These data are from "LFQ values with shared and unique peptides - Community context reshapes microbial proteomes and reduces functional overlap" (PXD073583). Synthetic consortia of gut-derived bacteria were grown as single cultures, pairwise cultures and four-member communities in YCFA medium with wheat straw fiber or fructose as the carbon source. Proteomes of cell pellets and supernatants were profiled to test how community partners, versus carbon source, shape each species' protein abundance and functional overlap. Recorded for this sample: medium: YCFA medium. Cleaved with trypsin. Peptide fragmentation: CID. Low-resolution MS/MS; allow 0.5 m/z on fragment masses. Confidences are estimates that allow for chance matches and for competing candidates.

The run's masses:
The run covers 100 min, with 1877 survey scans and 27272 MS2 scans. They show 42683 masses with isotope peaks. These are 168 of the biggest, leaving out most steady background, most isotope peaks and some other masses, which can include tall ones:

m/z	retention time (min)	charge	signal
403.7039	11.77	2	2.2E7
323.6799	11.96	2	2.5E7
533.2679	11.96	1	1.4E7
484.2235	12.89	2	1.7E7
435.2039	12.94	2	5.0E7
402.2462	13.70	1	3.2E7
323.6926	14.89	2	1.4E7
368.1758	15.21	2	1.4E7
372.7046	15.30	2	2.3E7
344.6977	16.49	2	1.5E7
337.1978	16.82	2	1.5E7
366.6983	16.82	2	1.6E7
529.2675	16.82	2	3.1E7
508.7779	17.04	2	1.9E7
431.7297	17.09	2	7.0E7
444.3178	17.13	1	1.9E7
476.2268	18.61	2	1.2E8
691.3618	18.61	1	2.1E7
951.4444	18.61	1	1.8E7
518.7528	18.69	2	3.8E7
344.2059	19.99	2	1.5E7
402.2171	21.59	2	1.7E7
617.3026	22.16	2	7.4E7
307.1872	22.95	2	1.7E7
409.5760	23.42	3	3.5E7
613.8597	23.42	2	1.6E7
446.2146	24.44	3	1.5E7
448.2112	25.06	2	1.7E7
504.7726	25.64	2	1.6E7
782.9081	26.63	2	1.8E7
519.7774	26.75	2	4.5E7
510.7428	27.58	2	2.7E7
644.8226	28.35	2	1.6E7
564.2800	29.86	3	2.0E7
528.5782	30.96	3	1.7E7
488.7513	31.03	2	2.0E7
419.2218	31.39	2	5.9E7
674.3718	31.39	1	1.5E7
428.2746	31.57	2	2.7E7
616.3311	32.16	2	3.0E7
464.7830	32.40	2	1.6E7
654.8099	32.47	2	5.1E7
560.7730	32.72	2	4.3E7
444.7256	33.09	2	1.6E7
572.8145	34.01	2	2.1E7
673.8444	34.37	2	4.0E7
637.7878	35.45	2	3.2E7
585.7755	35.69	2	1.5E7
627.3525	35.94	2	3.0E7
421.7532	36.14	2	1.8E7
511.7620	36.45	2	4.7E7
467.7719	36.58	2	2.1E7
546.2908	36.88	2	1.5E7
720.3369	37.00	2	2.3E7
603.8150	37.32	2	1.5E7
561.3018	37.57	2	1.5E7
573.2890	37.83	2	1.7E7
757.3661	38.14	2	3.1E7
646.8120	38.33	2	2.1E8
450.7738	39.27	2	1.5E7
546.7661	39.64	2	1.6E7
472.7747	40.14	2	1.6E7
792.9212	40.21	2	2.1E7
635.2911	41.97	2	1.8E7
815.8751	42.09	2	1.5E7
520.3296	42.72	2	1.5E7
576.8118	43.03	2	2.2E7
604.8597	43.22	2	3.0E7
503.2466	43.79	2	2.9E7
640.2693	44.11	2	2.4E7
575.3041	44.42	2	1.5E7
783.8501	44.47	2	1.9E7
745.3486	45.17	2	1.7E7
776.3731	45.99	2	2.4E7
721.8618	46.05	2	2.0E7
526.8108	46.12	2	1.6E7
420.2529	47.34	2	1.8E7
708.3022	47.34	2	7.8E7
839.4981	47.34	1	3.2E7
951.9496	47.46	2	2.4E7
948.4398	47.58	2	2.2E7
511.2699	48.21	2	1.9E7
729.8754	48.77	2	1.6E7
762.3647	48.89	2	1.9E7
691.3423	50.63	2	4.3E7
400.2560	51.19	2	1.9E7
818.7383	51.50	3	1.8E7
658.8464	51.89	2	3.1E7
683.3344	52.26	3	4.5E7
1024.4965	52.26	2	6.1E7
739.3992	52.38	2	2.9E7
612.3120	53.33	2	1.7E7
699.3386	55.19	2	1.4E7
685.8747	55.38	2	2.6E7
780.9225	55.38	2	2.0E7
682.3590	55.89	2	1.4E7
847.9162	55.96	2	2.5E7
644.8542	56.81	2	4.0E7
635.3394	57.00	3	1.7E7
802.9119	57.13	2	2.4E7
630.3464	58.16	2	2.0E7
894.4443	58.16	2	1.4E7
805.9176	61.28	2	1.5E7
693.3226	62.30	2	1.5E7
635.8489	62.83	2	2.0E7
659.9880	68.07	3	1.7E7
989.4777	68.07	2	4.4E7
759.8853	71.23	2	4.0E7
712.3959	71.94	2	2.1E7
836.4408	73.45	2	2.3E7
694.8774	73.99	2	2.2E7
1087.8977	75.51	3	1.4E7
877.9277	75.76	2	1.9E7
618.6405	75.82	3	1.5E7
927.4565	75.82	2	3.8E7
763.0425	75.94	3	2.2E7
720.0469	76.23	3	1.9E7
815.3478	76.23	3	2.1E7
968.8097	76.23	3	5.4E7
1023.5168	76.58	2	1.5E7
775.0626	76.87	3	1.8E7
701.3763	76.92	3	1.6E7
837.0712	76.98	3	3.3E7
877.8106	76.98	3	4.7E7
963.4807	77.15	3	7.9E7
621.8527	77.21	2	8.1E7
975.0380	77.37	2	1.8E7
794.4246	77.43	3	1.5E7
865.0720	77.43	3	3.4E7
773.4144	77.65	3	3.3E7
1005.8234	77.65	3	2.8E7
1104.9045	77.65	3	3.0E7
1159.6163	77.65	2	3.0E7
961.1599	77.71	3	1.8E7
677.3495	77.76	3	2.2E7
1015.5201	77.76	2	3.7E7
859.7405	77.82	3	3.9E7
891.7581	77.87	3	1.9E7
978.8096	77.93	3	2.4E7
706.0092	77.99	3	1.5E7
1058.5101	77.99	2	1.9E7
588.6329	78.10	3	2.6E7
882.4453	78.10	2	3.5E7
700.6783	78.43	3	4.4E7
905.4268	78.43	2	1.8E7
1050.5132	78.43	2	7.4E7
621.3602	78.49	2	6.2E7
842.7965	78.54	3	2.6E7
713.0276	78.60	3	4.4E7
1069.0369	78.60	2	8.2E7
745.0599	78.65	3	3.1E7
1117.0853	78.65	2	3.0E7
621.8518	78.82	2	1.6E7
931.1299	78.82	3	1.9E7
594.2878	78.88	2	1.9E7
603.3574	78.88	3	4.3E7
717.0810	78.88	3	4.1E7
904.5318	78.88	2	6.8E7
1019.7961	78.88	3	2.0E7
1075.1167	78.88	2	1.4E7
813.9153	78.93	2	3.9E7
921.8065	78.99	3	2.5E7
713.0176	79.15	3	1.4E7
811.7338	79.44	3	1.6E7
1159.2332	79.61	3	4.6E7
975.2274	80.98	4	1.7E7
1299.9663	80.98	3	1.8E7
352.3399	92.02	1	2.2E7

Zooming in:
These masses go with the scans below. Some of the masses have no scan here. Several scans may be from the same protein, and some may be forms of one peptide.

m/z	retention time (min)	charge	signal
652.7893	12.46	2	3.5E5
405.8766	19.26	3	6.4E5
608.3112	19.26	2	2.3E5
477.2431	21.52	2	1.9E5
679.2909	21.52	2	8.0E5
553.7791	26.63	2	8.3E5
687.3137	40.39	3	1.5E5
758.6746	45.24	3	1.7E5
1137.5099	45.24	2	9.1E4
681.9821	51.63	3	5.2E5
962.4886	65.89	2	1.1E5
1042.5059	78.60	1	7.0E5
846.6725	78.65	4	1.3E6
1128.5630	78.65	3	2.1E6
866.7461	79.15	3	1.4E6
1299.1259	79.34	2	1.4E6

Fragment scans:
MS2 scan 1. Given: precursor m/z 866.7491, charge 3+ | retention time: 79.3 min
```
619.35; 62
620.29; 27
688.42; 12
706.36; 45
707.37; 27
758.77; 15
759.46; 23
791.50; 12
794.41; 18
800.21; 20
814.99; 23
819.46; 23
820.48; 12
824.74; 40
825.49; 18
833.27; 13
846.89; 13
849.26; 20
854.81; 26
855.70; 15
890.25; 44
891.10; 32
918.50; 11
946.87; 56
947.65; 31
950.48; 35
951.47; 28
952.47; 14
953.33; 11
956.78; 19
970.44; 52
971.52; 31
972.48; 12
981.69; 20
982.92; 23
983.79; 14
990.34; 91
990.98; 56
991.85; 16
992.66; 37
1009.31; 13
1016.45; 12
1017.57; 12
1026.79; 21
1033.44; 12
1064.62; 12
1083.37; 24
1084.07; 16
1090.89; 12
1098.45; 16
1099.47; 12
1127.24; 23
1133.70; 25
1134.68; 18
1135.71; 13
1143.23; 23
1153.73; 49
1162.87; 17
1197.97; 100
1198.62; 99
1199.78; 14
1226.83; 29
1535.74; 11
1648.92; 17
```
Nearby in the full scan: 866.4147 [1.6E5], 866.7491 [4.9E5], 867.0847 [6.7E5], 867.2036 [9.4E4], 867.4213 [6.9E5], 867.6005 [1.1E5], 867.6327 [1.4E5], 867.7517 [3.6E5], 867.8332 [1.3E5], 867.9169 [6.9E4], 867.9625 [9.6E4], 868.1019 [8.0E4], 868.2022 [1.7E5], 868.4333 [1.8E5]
Fragment ions: none
Rank 1: no reliable match

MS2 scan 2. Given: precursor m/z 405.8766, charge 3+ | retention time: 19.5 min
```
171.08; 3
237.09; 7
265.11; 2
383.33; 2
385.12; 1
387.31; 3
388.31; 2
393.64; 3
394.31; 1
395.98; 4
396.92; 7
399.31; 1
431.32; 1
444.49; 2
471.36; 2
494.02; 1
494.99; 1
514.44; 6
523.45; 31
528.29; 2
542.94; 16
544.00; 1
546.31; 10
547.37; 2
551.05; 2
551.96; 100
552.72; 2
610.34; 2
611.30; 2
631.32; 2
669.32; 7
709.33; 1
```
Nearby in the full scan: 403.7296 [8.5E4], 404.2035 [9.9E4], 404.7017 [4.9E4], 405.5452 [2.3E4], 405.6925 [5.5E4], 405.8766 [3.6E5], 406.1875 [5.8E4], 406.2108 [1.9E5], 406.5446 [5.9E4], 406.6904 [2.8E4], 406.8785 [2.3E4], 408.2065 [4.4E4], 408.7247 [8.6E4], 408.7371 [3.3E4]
Fragment ions:
444.49,y8++
523.45,y10++
551.96,y11++
171.08,b2+
237.09,b6++
514.44,y10-H2O++
542.94,y11-H2O++
Rank 1: IGGTSGHTNMIK (0.90)
Source protein: Pyruvate kinase (SAMN02745229_03024, A0A1M6ASV9, Butyrivibrio fibrisolvens)

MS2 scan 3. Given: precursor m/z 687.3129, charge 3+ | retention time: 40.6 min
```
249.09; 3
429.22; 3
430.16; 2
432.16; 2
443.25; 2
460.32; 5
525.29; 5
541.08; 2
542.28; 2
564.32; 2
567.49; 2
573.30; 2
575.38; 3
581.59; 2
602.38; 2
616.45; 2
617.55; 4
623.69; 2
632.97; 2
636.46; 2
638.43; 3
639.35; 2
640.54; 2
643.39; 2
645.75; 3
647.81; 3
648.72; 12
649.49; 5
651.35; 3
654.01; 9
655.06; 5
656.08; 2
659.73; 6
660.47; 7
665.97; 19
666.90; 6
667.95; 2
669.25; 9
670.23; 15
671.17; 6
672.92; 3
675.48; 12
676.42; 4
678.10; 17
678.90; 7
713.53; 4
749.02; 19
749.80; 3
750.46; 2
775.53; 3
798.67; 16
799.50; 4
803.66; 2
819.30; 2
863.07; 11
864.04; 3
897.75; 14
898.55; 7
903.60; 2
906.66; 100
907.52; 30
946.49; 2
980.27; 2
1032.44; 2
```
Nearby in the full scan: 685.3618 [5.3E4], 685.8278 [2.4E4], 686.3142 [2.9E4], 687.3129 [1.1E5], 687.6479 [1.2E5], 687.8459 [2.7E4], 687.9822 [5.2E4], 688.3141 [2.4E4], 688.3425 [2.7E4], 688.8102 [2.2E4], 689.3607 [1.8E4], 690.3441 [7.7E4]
Fragment ions:
525.29,y4+
638.43,y5+
775.53,y6+
903.60,y7+
1032.44,y8+
648.72,y10++
713.53,y11++
749.02,y12++
798.67,y13++
863.07,y14++
906.66,y15++
654.01,y16+++
249.09,b2+
564.32,b5+
643.39,b11++
Rank 1: TM[+15.9949]SEVAEYTEQHINYTK (0.99)
Source protein: Pyruvate kinase (SAMN02745229_03024, A0A1M6ASV9, Butyrivibrio fibrisolvens)

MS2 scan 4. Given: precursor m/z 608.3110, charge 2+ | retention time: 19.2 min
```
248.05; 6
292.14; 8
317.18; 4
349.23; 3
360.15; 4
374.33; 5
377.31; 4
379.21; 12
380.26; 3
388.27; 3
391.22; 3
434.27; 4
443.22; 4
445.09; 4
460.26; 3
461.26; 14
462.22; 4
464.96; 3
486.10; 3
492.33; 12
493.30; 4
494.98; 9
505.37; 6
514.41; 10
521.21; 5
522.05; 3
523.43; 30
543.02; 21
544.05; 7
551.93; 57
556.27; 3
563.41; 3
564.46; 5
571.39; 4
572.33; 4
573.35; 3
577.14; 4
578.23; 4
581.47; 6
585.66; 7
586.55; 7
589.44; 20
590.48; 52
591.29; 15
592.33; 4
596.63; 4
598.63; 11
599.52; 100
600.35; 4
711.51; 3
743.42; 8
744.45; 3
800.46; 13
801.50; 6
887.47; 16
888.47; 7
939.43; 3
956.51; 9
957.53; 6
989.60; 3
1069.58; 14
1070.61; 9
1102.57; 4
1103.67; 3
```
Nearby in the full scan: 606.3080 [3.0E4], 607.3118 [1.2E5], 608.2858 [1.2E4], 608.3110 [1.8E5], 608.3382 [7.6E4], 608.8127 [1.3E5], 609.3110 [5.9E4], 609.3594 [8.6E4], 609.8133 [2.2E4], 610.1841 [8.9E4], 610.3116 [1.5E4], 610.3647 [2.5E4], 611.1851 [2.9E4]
Fragment ions:
391.22,y3+
505.37,y4+
743.42,y6+
800.46,y7+
887.47,y8+
494.98,y9++
523.43,y10++
1102.57,y11+
551.93,y11++
711.51,b8+
956.51,b10+
1069.58,b11+
374.33,y3-NH3+
589.44,y5-NH3+
514.41,y10-H2O++
543.02,y11-H2O++
939.43,b10-NH3+
388.27,a5+
599.52,precursor-H2O++
744.45,y6+ isotope
801.50,y7+ isotope
888.47,y8+ isotope
957.53,b10+ isotope
1070.61,b11+ isotope
Rank 1: IGGTSGHTNMIK (0.99)
Source protein: Pyruvate kinase (SAMN02745229_03024, A0A1M6ASV9, Butyrivibrio fibrisolvens)

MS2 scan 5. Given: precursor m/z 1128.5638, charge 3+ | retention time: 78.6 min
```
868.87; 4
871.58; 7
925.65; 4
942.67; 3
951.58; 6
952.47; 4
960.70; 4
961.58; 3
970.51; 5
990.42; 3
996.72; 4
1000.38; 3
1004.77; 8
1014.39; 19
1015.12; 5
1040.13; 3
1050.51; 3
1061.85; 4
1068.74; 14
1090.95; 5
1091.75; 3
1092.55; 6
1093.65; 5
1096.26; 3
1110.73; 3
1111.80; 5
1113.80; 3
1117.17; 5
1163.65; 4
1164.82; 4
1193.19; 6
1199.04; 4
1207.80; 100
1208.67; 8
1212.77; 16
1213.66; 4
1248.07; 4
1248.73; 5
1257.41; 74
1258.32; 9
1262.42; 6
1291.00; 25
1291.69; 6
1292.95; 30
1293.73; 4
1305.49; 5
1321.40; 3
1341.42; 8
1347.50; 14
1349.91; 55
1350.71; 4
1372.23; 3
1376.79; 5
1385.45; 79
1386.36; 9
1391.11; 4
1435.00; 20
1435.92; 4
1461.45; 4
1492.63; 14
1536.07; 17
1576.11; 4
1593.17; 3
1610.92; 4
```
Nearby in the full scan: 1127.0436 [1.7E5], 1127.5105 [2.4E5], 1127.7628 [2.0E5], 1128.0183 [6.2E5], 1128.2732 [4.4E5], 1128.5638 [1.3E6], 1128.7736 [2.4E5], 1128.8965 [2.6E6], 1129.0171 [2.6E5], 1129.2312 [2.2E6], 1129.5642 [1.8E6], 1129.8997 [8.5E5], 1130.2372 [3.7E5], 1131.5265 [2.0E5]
Fragment ions:
925.65,y18++
1004.77,y20++
1040.13,y21++
1068.74,y22++
1207.80,y24++
1257.41,y25++
1292.95,y26++
1349.91,y27++
1385.45,y28++
1435.00,y29++
1536.07,y31++
970.51,b10+
1305.49,b13+
1492.63,y15+ or y30++
Rank 1: AEISDVANAVYDGASAIMLSGESAAGKYPVEAVK (0.90)
Source protein: Pyruvate kinase (SAMN02745229_03024, A0A1M6ASV9, Butyrivibrio fibrisolvens)

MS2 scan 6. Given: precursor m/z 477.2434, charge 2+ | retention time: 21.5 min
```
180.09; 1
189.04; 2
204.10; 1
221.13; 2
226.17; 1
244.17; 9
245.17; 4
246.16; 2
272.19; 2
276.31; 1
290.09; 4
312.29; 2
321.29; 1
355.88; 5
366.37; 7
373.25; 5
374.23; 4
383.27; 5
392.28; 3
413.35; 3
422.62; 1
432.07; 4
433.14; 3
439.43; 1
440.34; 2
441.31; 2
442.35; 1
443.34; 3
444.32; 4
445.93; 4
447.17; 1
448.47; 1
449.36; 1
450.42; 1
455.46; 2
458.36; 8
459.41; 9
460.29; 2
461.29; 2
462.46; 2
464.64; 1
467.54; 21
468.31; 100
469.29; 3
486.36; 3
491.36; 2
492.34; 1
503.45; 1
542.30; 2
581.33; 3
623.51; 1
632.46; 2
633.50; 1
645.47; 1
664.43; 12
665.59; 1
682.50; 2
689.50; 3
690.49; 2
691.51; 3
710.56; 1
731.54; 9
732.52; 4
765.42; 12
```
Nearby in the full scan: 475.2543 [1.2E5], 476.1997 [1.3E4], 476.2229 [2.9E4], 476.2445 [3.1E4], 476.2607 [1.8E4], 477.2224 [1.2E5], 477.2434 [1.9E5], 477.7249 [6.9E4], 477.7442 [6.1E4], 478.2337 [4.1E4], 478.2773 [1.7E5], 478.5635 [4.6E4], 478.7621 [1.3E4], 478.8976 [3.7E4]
Fragment ions: none
Rank 1: unidentified

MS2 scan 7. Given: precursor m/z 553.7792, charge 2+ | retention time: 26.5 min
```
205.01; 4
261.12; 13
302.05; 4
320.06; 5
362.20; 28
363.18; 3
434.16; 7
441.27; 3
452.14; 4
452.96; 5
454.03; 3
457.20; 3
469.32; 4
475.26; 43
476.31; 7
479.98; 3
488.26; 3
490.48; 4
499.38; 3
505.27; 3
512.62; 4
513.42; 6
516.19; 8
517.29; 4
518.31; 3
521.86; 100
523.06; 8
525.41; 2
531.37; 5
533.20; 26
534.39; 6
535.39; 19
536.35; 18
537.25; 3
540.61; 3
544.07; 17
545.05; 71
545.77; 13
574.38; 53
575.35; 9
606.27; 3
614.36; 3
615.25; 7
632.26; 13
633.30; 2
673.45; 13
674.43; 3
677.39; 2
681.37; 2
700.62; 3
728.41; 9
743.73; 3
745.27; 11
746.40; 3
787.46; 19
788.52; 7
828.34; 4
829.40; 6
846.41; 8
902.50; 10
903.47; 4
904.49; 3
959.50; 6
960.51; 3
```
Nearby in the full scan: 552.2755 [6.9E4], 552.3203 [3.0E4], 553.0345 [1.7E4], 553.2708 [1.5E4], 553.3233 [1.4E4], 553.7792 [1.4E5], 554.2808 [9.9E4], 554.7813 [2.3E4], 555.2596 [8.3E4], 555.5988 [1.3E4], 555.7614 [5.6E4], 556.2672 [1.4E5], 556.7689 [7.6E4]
Fragment ions:
261.12,y3+
362.20,y4+
475.26,y5+
574.38,y6+
673.45,y7+
787.46,y8+
902.50,y9+
959.50,y10+
205.01,b2+
320.06,b3+
434.16,b4+
533.20,b5+
632.26,b6+
745.27,b7+
846.41,b8+
903.47,b9+
457.20,y5-H2O+
302.05,b3-H2O+
516.19,b5-NH3+
615.25,b6-NH3+
728.41,b7-NH3+
828.34,b8-H2O+
829.40,b8-NH3+
545.05,precursor-H2O++
363.18,y4+ isotope
476.31,y5+ isotope
517.29,b5-NH3+ isotope
534.39,b5+ isotope
575.35,y6+ isotope
633.30,b6+ isotope
674.43,y7+ isotope
746.40,b7+ isotope
788.52,y8+ isotope
904.49,b9+ isotope
Rank 1: M[+15.9949]GDNVVLTGGK (0.99)
Source protein: Pyruvate kinase (SAMN02745229_03024, A0A1M6ASV9, Butyrivibrio fibrisolvens)

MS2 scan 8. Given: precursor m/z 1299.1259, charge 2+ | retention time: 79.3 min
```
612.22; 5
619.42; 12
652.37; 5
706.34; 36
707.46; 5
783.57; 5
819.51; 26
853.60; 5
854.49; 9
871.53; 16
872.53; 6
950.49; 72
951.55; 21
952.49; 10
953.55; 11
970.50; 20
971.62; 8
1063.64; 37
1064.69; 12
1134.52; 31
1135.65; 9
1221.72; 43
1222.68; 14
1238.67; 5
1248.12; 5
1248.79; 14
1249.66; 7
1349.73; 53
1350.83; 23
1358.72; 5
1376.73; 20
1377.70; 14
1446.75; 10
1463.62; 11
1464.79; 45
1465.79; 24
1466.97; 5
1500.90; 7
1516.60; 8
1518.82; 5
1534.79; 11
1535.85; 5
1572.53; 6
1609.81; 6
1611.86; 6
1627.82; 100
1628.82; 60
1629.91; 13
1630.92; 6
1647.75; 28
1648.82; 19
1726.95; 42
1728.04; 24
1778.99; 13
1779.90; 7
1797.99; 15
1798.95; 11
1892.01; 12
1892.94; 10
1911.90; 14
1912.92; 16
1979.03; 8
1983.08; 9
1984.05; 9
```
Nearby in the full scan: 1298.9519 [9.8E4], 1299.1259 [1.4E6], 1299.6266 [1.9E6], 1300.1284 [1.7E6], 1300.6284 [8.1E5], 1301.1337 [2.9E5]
Fragment ions:
619.42,y7+
706.34,y8+
819.51,y9+
950.49,y10+
1063.64,y11+
1134.52,y12+
1221.72,y13+
1349.73,y15+
1464.79,y16+
1627.82,y17+
1726.95,y18+
1797.99,y19+
1911.90,y20+
1983.08,y21+
871.53,b9+
970.50,b10+
1248.79,b12+
1376.73,b14+
1463.62,b15+
1534.79,b16+
1647.75,b17+
1778.99,b18+
1892.01,b19+
1979.03,b20+
1609.81,y17-H2O+
783.57,b8-NH3+
853.60,b9-H2O+
854.49,b9-NH3+
953.55,b10-NH3+
1358.72,b14-H2O+
1446.75,b15-NH3+ or y16-H2O+
707.46,y8+ isotope
872.53,b9+ isotope
951.55,y10+ isotope
971.62,b10+ isotope
1064.69,y11+ isotope
1135.65,y12+ isotope
1222.68,y13+ isotope
1249.66,b12+ isotope
1350.83,y15+ isotope
1377.70,b14+ isotope
1465.79,y16+ isotope
1535.85,b16+ isotope
1628.82,y17+ isotope
1648.82,b17+ isotope
1728.04,y18+ isotope
1798.95,y19+ isotope
1892.94,b19+ isotope
1912.92,y20+ isotope
1984.05,y21+ isotope
Rank 1: AEISDVANAVYDGASAIMLSGESAAGK (0.99)
Source protein: Pyruvate kinase (SAMN02745229_03024, A0A1M6ASV9, Butyrivibrio fibrisolvens)

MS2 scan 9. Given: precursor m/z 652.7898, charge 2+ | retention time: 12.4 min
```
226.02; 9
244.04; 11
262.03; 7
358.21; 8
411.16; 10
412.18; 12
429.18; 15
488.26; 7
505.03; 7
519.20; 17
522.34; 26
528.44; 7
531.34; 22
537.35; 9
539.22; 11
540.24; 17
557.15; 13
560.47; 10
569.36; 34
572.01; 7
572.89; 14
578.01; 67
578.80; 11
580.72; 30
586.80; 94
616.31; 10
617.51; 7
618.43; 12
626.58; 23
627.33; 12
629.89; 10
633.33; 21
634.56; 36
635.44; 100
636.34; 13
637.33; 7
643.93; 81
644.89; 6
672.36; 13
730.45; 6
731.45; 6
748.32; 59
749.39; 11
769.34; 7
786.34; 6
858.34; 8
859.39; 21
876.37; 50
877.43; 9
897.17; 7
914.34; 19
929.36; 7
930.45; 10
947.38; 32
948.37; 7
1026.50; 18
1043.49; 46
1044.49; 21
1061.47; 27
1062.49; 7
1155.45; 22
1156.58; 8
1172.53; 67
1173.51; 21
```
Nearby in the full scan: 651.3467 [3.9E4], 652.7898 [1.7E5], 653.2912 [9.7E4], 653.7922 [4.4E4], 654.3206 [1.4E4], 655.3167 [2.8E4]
Fragment ions:
262.03,y2+
519.20,y4+
633.33,y5+
748.32,y6+
876.37,y7+
947.38,y8+
1061.47,y9+
531.34,y9++
580.72,y10++
358.21,b4+
429.18,b5+
557.15,b6+
672.36,b7+
786.34,b8+
914.34,b9+
1043.49,b10+
1172.53,b11+
586.80,b11++
616.31,y5-NH3+
730.45,y6-H2O+
858.34,y7-H2O+
859.39,y7-NH3+
929.36,y8-H2O+
411.16,b5-H2O+
412.18,b5-NH3+
539.22,b6-H2O+
540.24,b6-NH3+
769.34,b8-NH3+
1026.50,b10-NH3+
1155.45,b11-NH3+
244.04,b3+ or y2-H2O+
522.34,b10++ or y9-H2O++
643.93,precursor-H2O++
749.39,y6+ isotope
877.43,y7+ isotope
948.37,y8+ isotope
1044.49,b10+ isotope
1062.49,y9+ isotope
1156.58,b11-NH3+ isotope
1173.51,b11+ isotope
Rank 1: GSVNAQDNKEEN (0.99)
Source protein: DUF4349 domain-containing protein (SAMN02745229_00004, A0A1M5PJQ7, Butyrivibrio fibrisolvens)

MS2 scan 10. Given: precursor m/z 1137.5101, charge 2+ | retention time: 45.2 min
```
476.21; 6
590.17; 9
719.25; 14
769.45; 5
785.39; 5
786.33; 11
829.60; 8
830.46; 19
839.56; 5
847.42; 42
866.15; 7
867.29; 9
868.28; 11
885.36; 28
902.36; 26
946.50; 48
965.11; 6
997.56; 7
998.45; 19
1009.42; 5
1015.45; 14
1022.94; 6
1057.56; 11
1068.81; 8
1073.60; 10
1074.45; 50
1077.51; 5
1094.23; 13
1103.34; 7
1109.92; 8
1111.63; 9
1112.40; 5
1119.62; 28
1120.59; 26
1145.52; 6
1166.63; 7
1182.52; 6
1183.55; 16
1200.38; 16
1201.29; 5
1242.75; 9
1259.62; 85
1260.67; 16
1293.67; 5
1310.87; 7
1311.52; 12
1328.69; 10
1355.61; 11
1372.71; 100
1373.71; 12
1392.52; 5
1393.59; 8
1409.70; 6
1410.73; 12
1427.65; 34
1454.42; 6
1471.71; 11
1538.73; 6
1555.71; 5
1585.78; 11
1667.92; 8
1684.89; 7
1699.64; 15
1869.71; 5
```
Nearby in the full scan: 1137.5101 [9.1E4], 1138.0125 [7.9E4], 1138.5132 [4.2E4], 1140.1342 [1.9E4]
Fragment ions:
476.21,y4+
590.17,y5+
719.25,y6+
847.42,y7+
946.50,y8+
1074.45,y9+
1145.52,y10+
1259.62,y11+
1372.71,y12+
1471.71,y13+
1585.78,y14+
1022.94,y18++
902.36,b8+
1015.45,b9+
1200.38,b11+
1328.69,b12+
1427.65,b13+
1555.71,b14+
1684.89,b15+
1869.71,b17+
830.46,y7-NH3+
1057.56,y9-NH3+
1355.61,y12-NH3+
785.39,b7-H2O+
786.33,b7-NH3+
885.36,b8-NH3+
997.56,b9-H2O+
998.45,b9-NH3+
1182.52,b11-H2O+
1183.55,b11-NH3+
1311.52,b12-NH3+
1409.70,b13-H2O+
1538.73,b14-NH3+
1201.29,b11+ isotope
1260.67,y11+ isotope
1373.71,y12+ isotope
Rank 1: DNDTENNVLNAQVQENAEEK (0.99)
Source protein: DUF4349 domain-containing protein (SAMN02745229_00004, A0A1M5PJQ7, Butyrivibrio fibrisolvens)

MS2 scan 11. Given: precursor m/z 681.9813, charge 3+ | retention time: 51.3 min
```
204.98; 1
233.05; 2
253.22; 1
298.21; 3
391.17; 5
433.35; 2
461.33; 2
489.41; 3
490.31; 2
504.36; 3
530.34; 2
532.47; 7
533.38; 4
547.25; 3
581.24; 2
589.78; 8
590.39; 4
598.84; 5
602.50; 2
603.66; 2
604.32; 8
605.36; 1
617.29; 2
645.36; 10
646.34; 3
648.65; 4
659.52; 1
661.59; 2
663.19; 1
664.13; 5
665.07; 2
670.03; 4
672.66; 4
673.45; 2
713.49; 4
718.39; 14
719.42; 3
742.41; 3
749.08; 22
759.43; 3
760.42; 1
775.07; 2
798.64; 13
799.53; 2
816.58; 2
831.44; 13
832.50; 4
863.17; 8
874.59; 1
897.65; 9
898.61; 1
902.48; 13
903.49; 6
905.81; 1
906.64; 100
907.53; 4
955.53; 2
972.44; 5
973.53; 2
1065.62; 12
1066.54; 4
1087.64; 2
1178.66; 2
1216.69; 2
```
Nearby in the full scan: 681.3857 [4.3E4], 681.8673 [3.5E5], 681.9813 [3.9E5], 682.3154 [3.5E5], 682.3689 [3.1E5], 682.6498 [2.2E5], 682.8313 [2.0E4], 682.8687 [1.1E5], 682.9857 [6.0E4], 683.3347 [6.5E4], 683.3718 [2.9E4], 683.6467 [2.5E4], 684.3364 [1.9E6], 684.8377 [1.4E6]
Against scan 3, this peptide measures about 15.99 Da lighter. The peaks in common include that scan's y11++, y12++, y13++, y14++ and y15++.
Fragment ions:
713.49,y11++
749.08,y12++
798.64,y13++
863.17,y14++
906.64,y15++
897.65,y15-H2O++
530.34,b5-H2O+
Rank 1: TMSEVAEYTEQHINYTK (0.99)
Source protein: Pyruvate kinase (SAMN02745229_03024, A0A1M6ASV9, Butyrivibrio fibrisolvens)

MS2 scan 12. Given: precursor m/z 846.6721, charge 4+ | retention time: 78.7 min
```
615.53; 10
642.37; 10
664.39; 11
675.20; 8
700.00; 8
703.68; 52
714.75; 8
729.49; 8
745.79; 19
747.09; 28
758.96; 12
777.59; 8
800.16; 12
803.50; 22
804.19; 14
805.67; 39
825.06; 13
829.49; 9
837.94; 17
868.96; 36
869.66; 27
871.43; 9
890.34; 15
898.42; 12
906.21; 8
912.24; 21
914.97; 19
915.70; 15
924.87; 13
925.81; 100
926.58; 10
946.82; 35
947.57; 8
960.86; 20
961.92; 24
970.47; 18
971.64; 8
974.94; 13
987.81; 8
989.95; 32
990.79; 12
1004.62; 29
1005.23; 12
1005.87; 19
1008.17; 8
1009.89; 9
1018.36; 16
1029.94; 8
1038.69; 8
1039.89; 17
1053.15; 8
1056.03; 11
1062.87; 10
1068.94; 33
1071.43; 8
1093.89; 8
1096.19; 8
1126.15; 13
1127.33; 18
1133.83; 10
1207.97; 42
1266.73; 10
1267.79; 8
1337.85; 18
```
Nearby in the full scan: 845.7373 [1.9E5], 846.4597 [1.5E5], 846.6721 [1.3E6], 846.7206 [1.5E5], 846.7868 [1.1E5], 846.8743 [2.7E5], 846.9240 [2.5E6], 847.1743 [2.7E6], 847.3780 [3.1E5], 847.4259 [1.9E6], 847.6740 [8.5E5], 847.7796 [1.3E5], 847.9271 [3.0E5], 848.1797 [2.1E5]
Same neutral mass as scan 5, in a different charge state and at about the same time. Shared peaks include that scan's b10+, y18++, y20++, y22++ and y24++.
Fragment ions:
642.37,y6+
675.20,y13++
703.68,y14++
747.09,y15++
868.96,y17++
925.81,y18++
1004.62,y20++
1068.94,y22++
1126.15,y23++
1207.97,y24++
871.43,b9+
970.47,b10+
946.82,b19++
989.95,b20++
805.67,y7+ or y24+++
971.64,b10+ isotope
Rank 1: AEISDVANAVYDGASAIMLSGESAAGKYPVEAVK (0.99)
Source protein: Pyruvate kinase (SAMN02745229_03024, A0A1M6ASV9, Butyrivibrio fibrisolvens)

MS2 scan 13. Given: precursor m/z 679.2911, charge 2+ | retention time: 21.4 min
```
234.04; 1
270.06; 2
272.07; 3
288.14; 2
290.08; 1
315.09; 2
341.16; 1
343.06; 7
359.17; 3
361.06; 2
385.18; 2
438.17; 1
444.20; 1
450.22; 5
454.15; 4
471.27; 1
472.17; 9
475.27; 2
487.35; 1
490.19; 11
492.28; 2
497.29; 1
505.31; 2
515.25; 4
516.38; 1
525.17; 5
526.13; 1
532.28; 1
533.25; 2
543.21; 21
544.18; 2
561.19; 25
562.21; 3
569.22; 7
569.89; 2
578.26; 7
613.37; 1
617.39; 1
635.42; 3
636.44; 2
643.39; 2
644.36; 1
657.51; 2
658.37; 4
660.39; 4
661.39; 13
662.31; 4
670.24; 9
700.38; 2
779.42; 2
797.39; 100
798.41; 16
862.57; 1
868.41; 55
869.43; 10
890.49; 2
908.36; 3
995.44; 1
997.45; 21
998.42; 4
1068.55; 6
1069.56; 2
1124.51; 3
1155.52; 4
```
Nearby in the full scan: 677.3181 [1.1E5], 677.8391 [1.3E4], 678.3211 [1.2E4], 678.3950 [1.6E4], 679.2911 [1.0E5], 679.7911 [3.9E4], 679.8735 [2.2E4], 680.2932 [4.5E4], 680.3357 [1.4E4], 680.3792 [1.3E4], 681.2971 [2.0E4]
Fragment ions:
450.22,y4+
700.38,y6+
797.39,y7+
868.41,y8+
997.45,y9+
1068.55,y10+
1155.52,y11+
578.26,y11++
490.19,b5+
561.19,b6+
658.37,b7+
908.36,b9+
995.44,b10+
1124.51,b11+
569.22,y11-H2O++
272.07,b3-H2O+
343.06,b4-H2O+
472.17,b5-H2O+
543.21,b6-H2O+
533.25,a6+
670.24,precursor-H2O++
544.18,b6-H2O+ isotope
562.21,b6+ isotope
798.41,y7+ isotope
869.43,y8+ isotope
998.42,y9+ isotope
1069.56,y10+ isotope
Rank 1: SDSAEAPSYSESK (0.99)
Source protein: DUF4349 domain-containing protein (SAMN02745229_00004, A0A1M5PJQ7, Butyrivibrio fibrisolvens)

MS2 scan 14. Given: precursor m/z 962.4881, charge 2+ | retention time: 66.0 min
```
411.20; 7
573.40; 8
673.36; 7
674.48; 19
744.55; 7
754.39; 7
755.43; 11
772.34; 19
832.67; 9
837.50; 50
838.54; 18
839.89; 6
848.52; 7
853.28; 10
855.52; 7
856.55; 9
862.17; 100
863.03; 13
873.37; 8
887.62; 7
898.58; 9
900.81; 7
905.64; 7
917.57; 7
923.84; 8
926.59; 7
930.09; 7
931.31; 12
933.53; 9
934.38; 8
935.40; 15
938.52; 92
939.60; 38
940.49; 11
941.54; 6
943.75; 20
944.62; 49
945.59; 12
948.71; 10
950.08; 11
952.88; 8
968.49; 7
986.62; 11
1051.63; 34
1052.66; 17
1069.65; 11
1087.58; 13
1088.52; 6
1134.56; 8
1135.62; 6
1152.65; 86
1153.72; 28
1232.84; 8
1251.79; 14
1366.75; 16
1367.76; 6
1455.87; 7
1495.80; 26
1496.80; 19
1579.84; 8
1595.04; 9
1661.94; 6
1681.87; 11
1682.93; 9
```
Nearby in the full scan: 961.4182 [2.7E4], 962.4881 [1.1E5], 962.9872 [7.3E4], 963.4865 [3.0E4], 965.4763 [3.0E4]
Fragment ions:
573.40,y5+
674.48,y6+
837.50,y7+
938.52,y8+
1051.63,y9+
1152.65,y10+
1251.79,y11+
1366.75,y12+
1495.80,y13+
1595.04,y14+
1681.87,y15+
905.64,y16++
673.36,b6+
772.34,b7+
873.37,b8+
986.62,b9+
1087.58,b10+
1579.84,b14+
1134.56,y10-H2O+
832.67,y15-H2O++
411.20,b4-H2O+
754.39,b7-H2O+
755.43,b7-NH3+
855.52,b8-H2O+
968.49,b9-H2O+
1069.65,b10-H2O+
1661.94,b15-NH3+
838.54,y7+ isotope
939.60,y8+ isotope
1052.66,y9+ isotope
1088.52,b10+ isotope
1153.72,y10+ isotope
1367.76,y12+ isotope
1496.80,y13+ isotope
1682.93,y15+ isotope
Rank 1: NQSVEDVTLTYTDIVAR (0.99)
Source protein: DUF4349 domain-containing protein (SAMN02745229_00004, A0A1M5PJQ7, Butyrivibrio fibrisolvens)

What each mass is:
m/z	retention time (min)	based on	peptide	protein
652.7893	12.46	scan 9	GSVNAQDNKEEN	DUF4349 domain-containing protein (A0A1M5PJQ7)
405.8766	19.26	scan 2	IGGTSGHTNMIK	Pyruvate kinase (A0A1M6ASV9)
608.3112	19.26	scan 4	IGGTSGHTNMIK	Pyruvate kinase (A0A1M6ASV9)
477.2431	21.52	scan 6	unlabelled	-
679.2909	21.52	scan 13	SDSAEAPSYSESK	DUF4349 domain-containing protein (A0A1M5PJQ7)
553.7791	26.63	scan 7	M[+15.9949]GDNVVLTGGK	Pyruvate kinase (A0A1M6ASV9)
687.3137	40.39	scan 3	TM[+15.9949]SEVAEYTEQHINYTK	Pyruvate kinase (A0A1M6ASV9)
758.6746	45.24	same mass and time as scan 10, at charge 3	DNDTENNVLNAQVQENAEEK	DUF4349 domain-containing protein (A0A1M5PJQ7)
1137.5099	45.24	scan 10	DNDTENNVLNAQVQENAEEK	DUF4349 domain-containing protein (A0A1M5PJQ7)
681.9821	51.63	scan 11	TMSEVAEYTEQHINYTK	Pyruvate kinase (A0A1M6ASV9)
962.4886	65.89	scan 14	NQSVEDVTLTYTDIVAR	DUF4349 domain-containing protein (A0A1M5PJQ7)
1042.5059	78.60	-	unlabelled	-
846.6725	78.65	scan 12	AEISDVANAVYDGASAIMLSGESAAGKYPVEAVK	Pyruvate kinase (A0A1M6ASV9)
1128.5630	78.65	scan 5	AEISDVANAVYDGASAIMLSGESAAGKYPVEAVK	Pyruvate kinase (A0A1M6ASV9)
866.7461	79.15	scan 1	unlabelled	-
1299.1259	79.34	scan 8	AEISDVANAVYDGASAIMLSGESAAGK	Pyruvate kinase (A0A1M6ASV9)

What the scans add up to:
- Scans 2, 3, 4, 5, 7, 8, 11 and 12: 5 peptides of Pyruvate kinase (SAMN02745229_03024, A0A1M6ASV9, Butyrivibrio fibrisolvens). These scans cover residues 291-341 and 444-466 of its 475 residues.
- Scans 9, 10, 13 and 14: 4 peptides of DUF4349 domain-containing protein (SAMN02745229_00004, A0A1M5PJQ7, Butyrivibrio fibrisolvens). These scans cover residues 27-39, 176-192 and 340-371 of its 371 residues.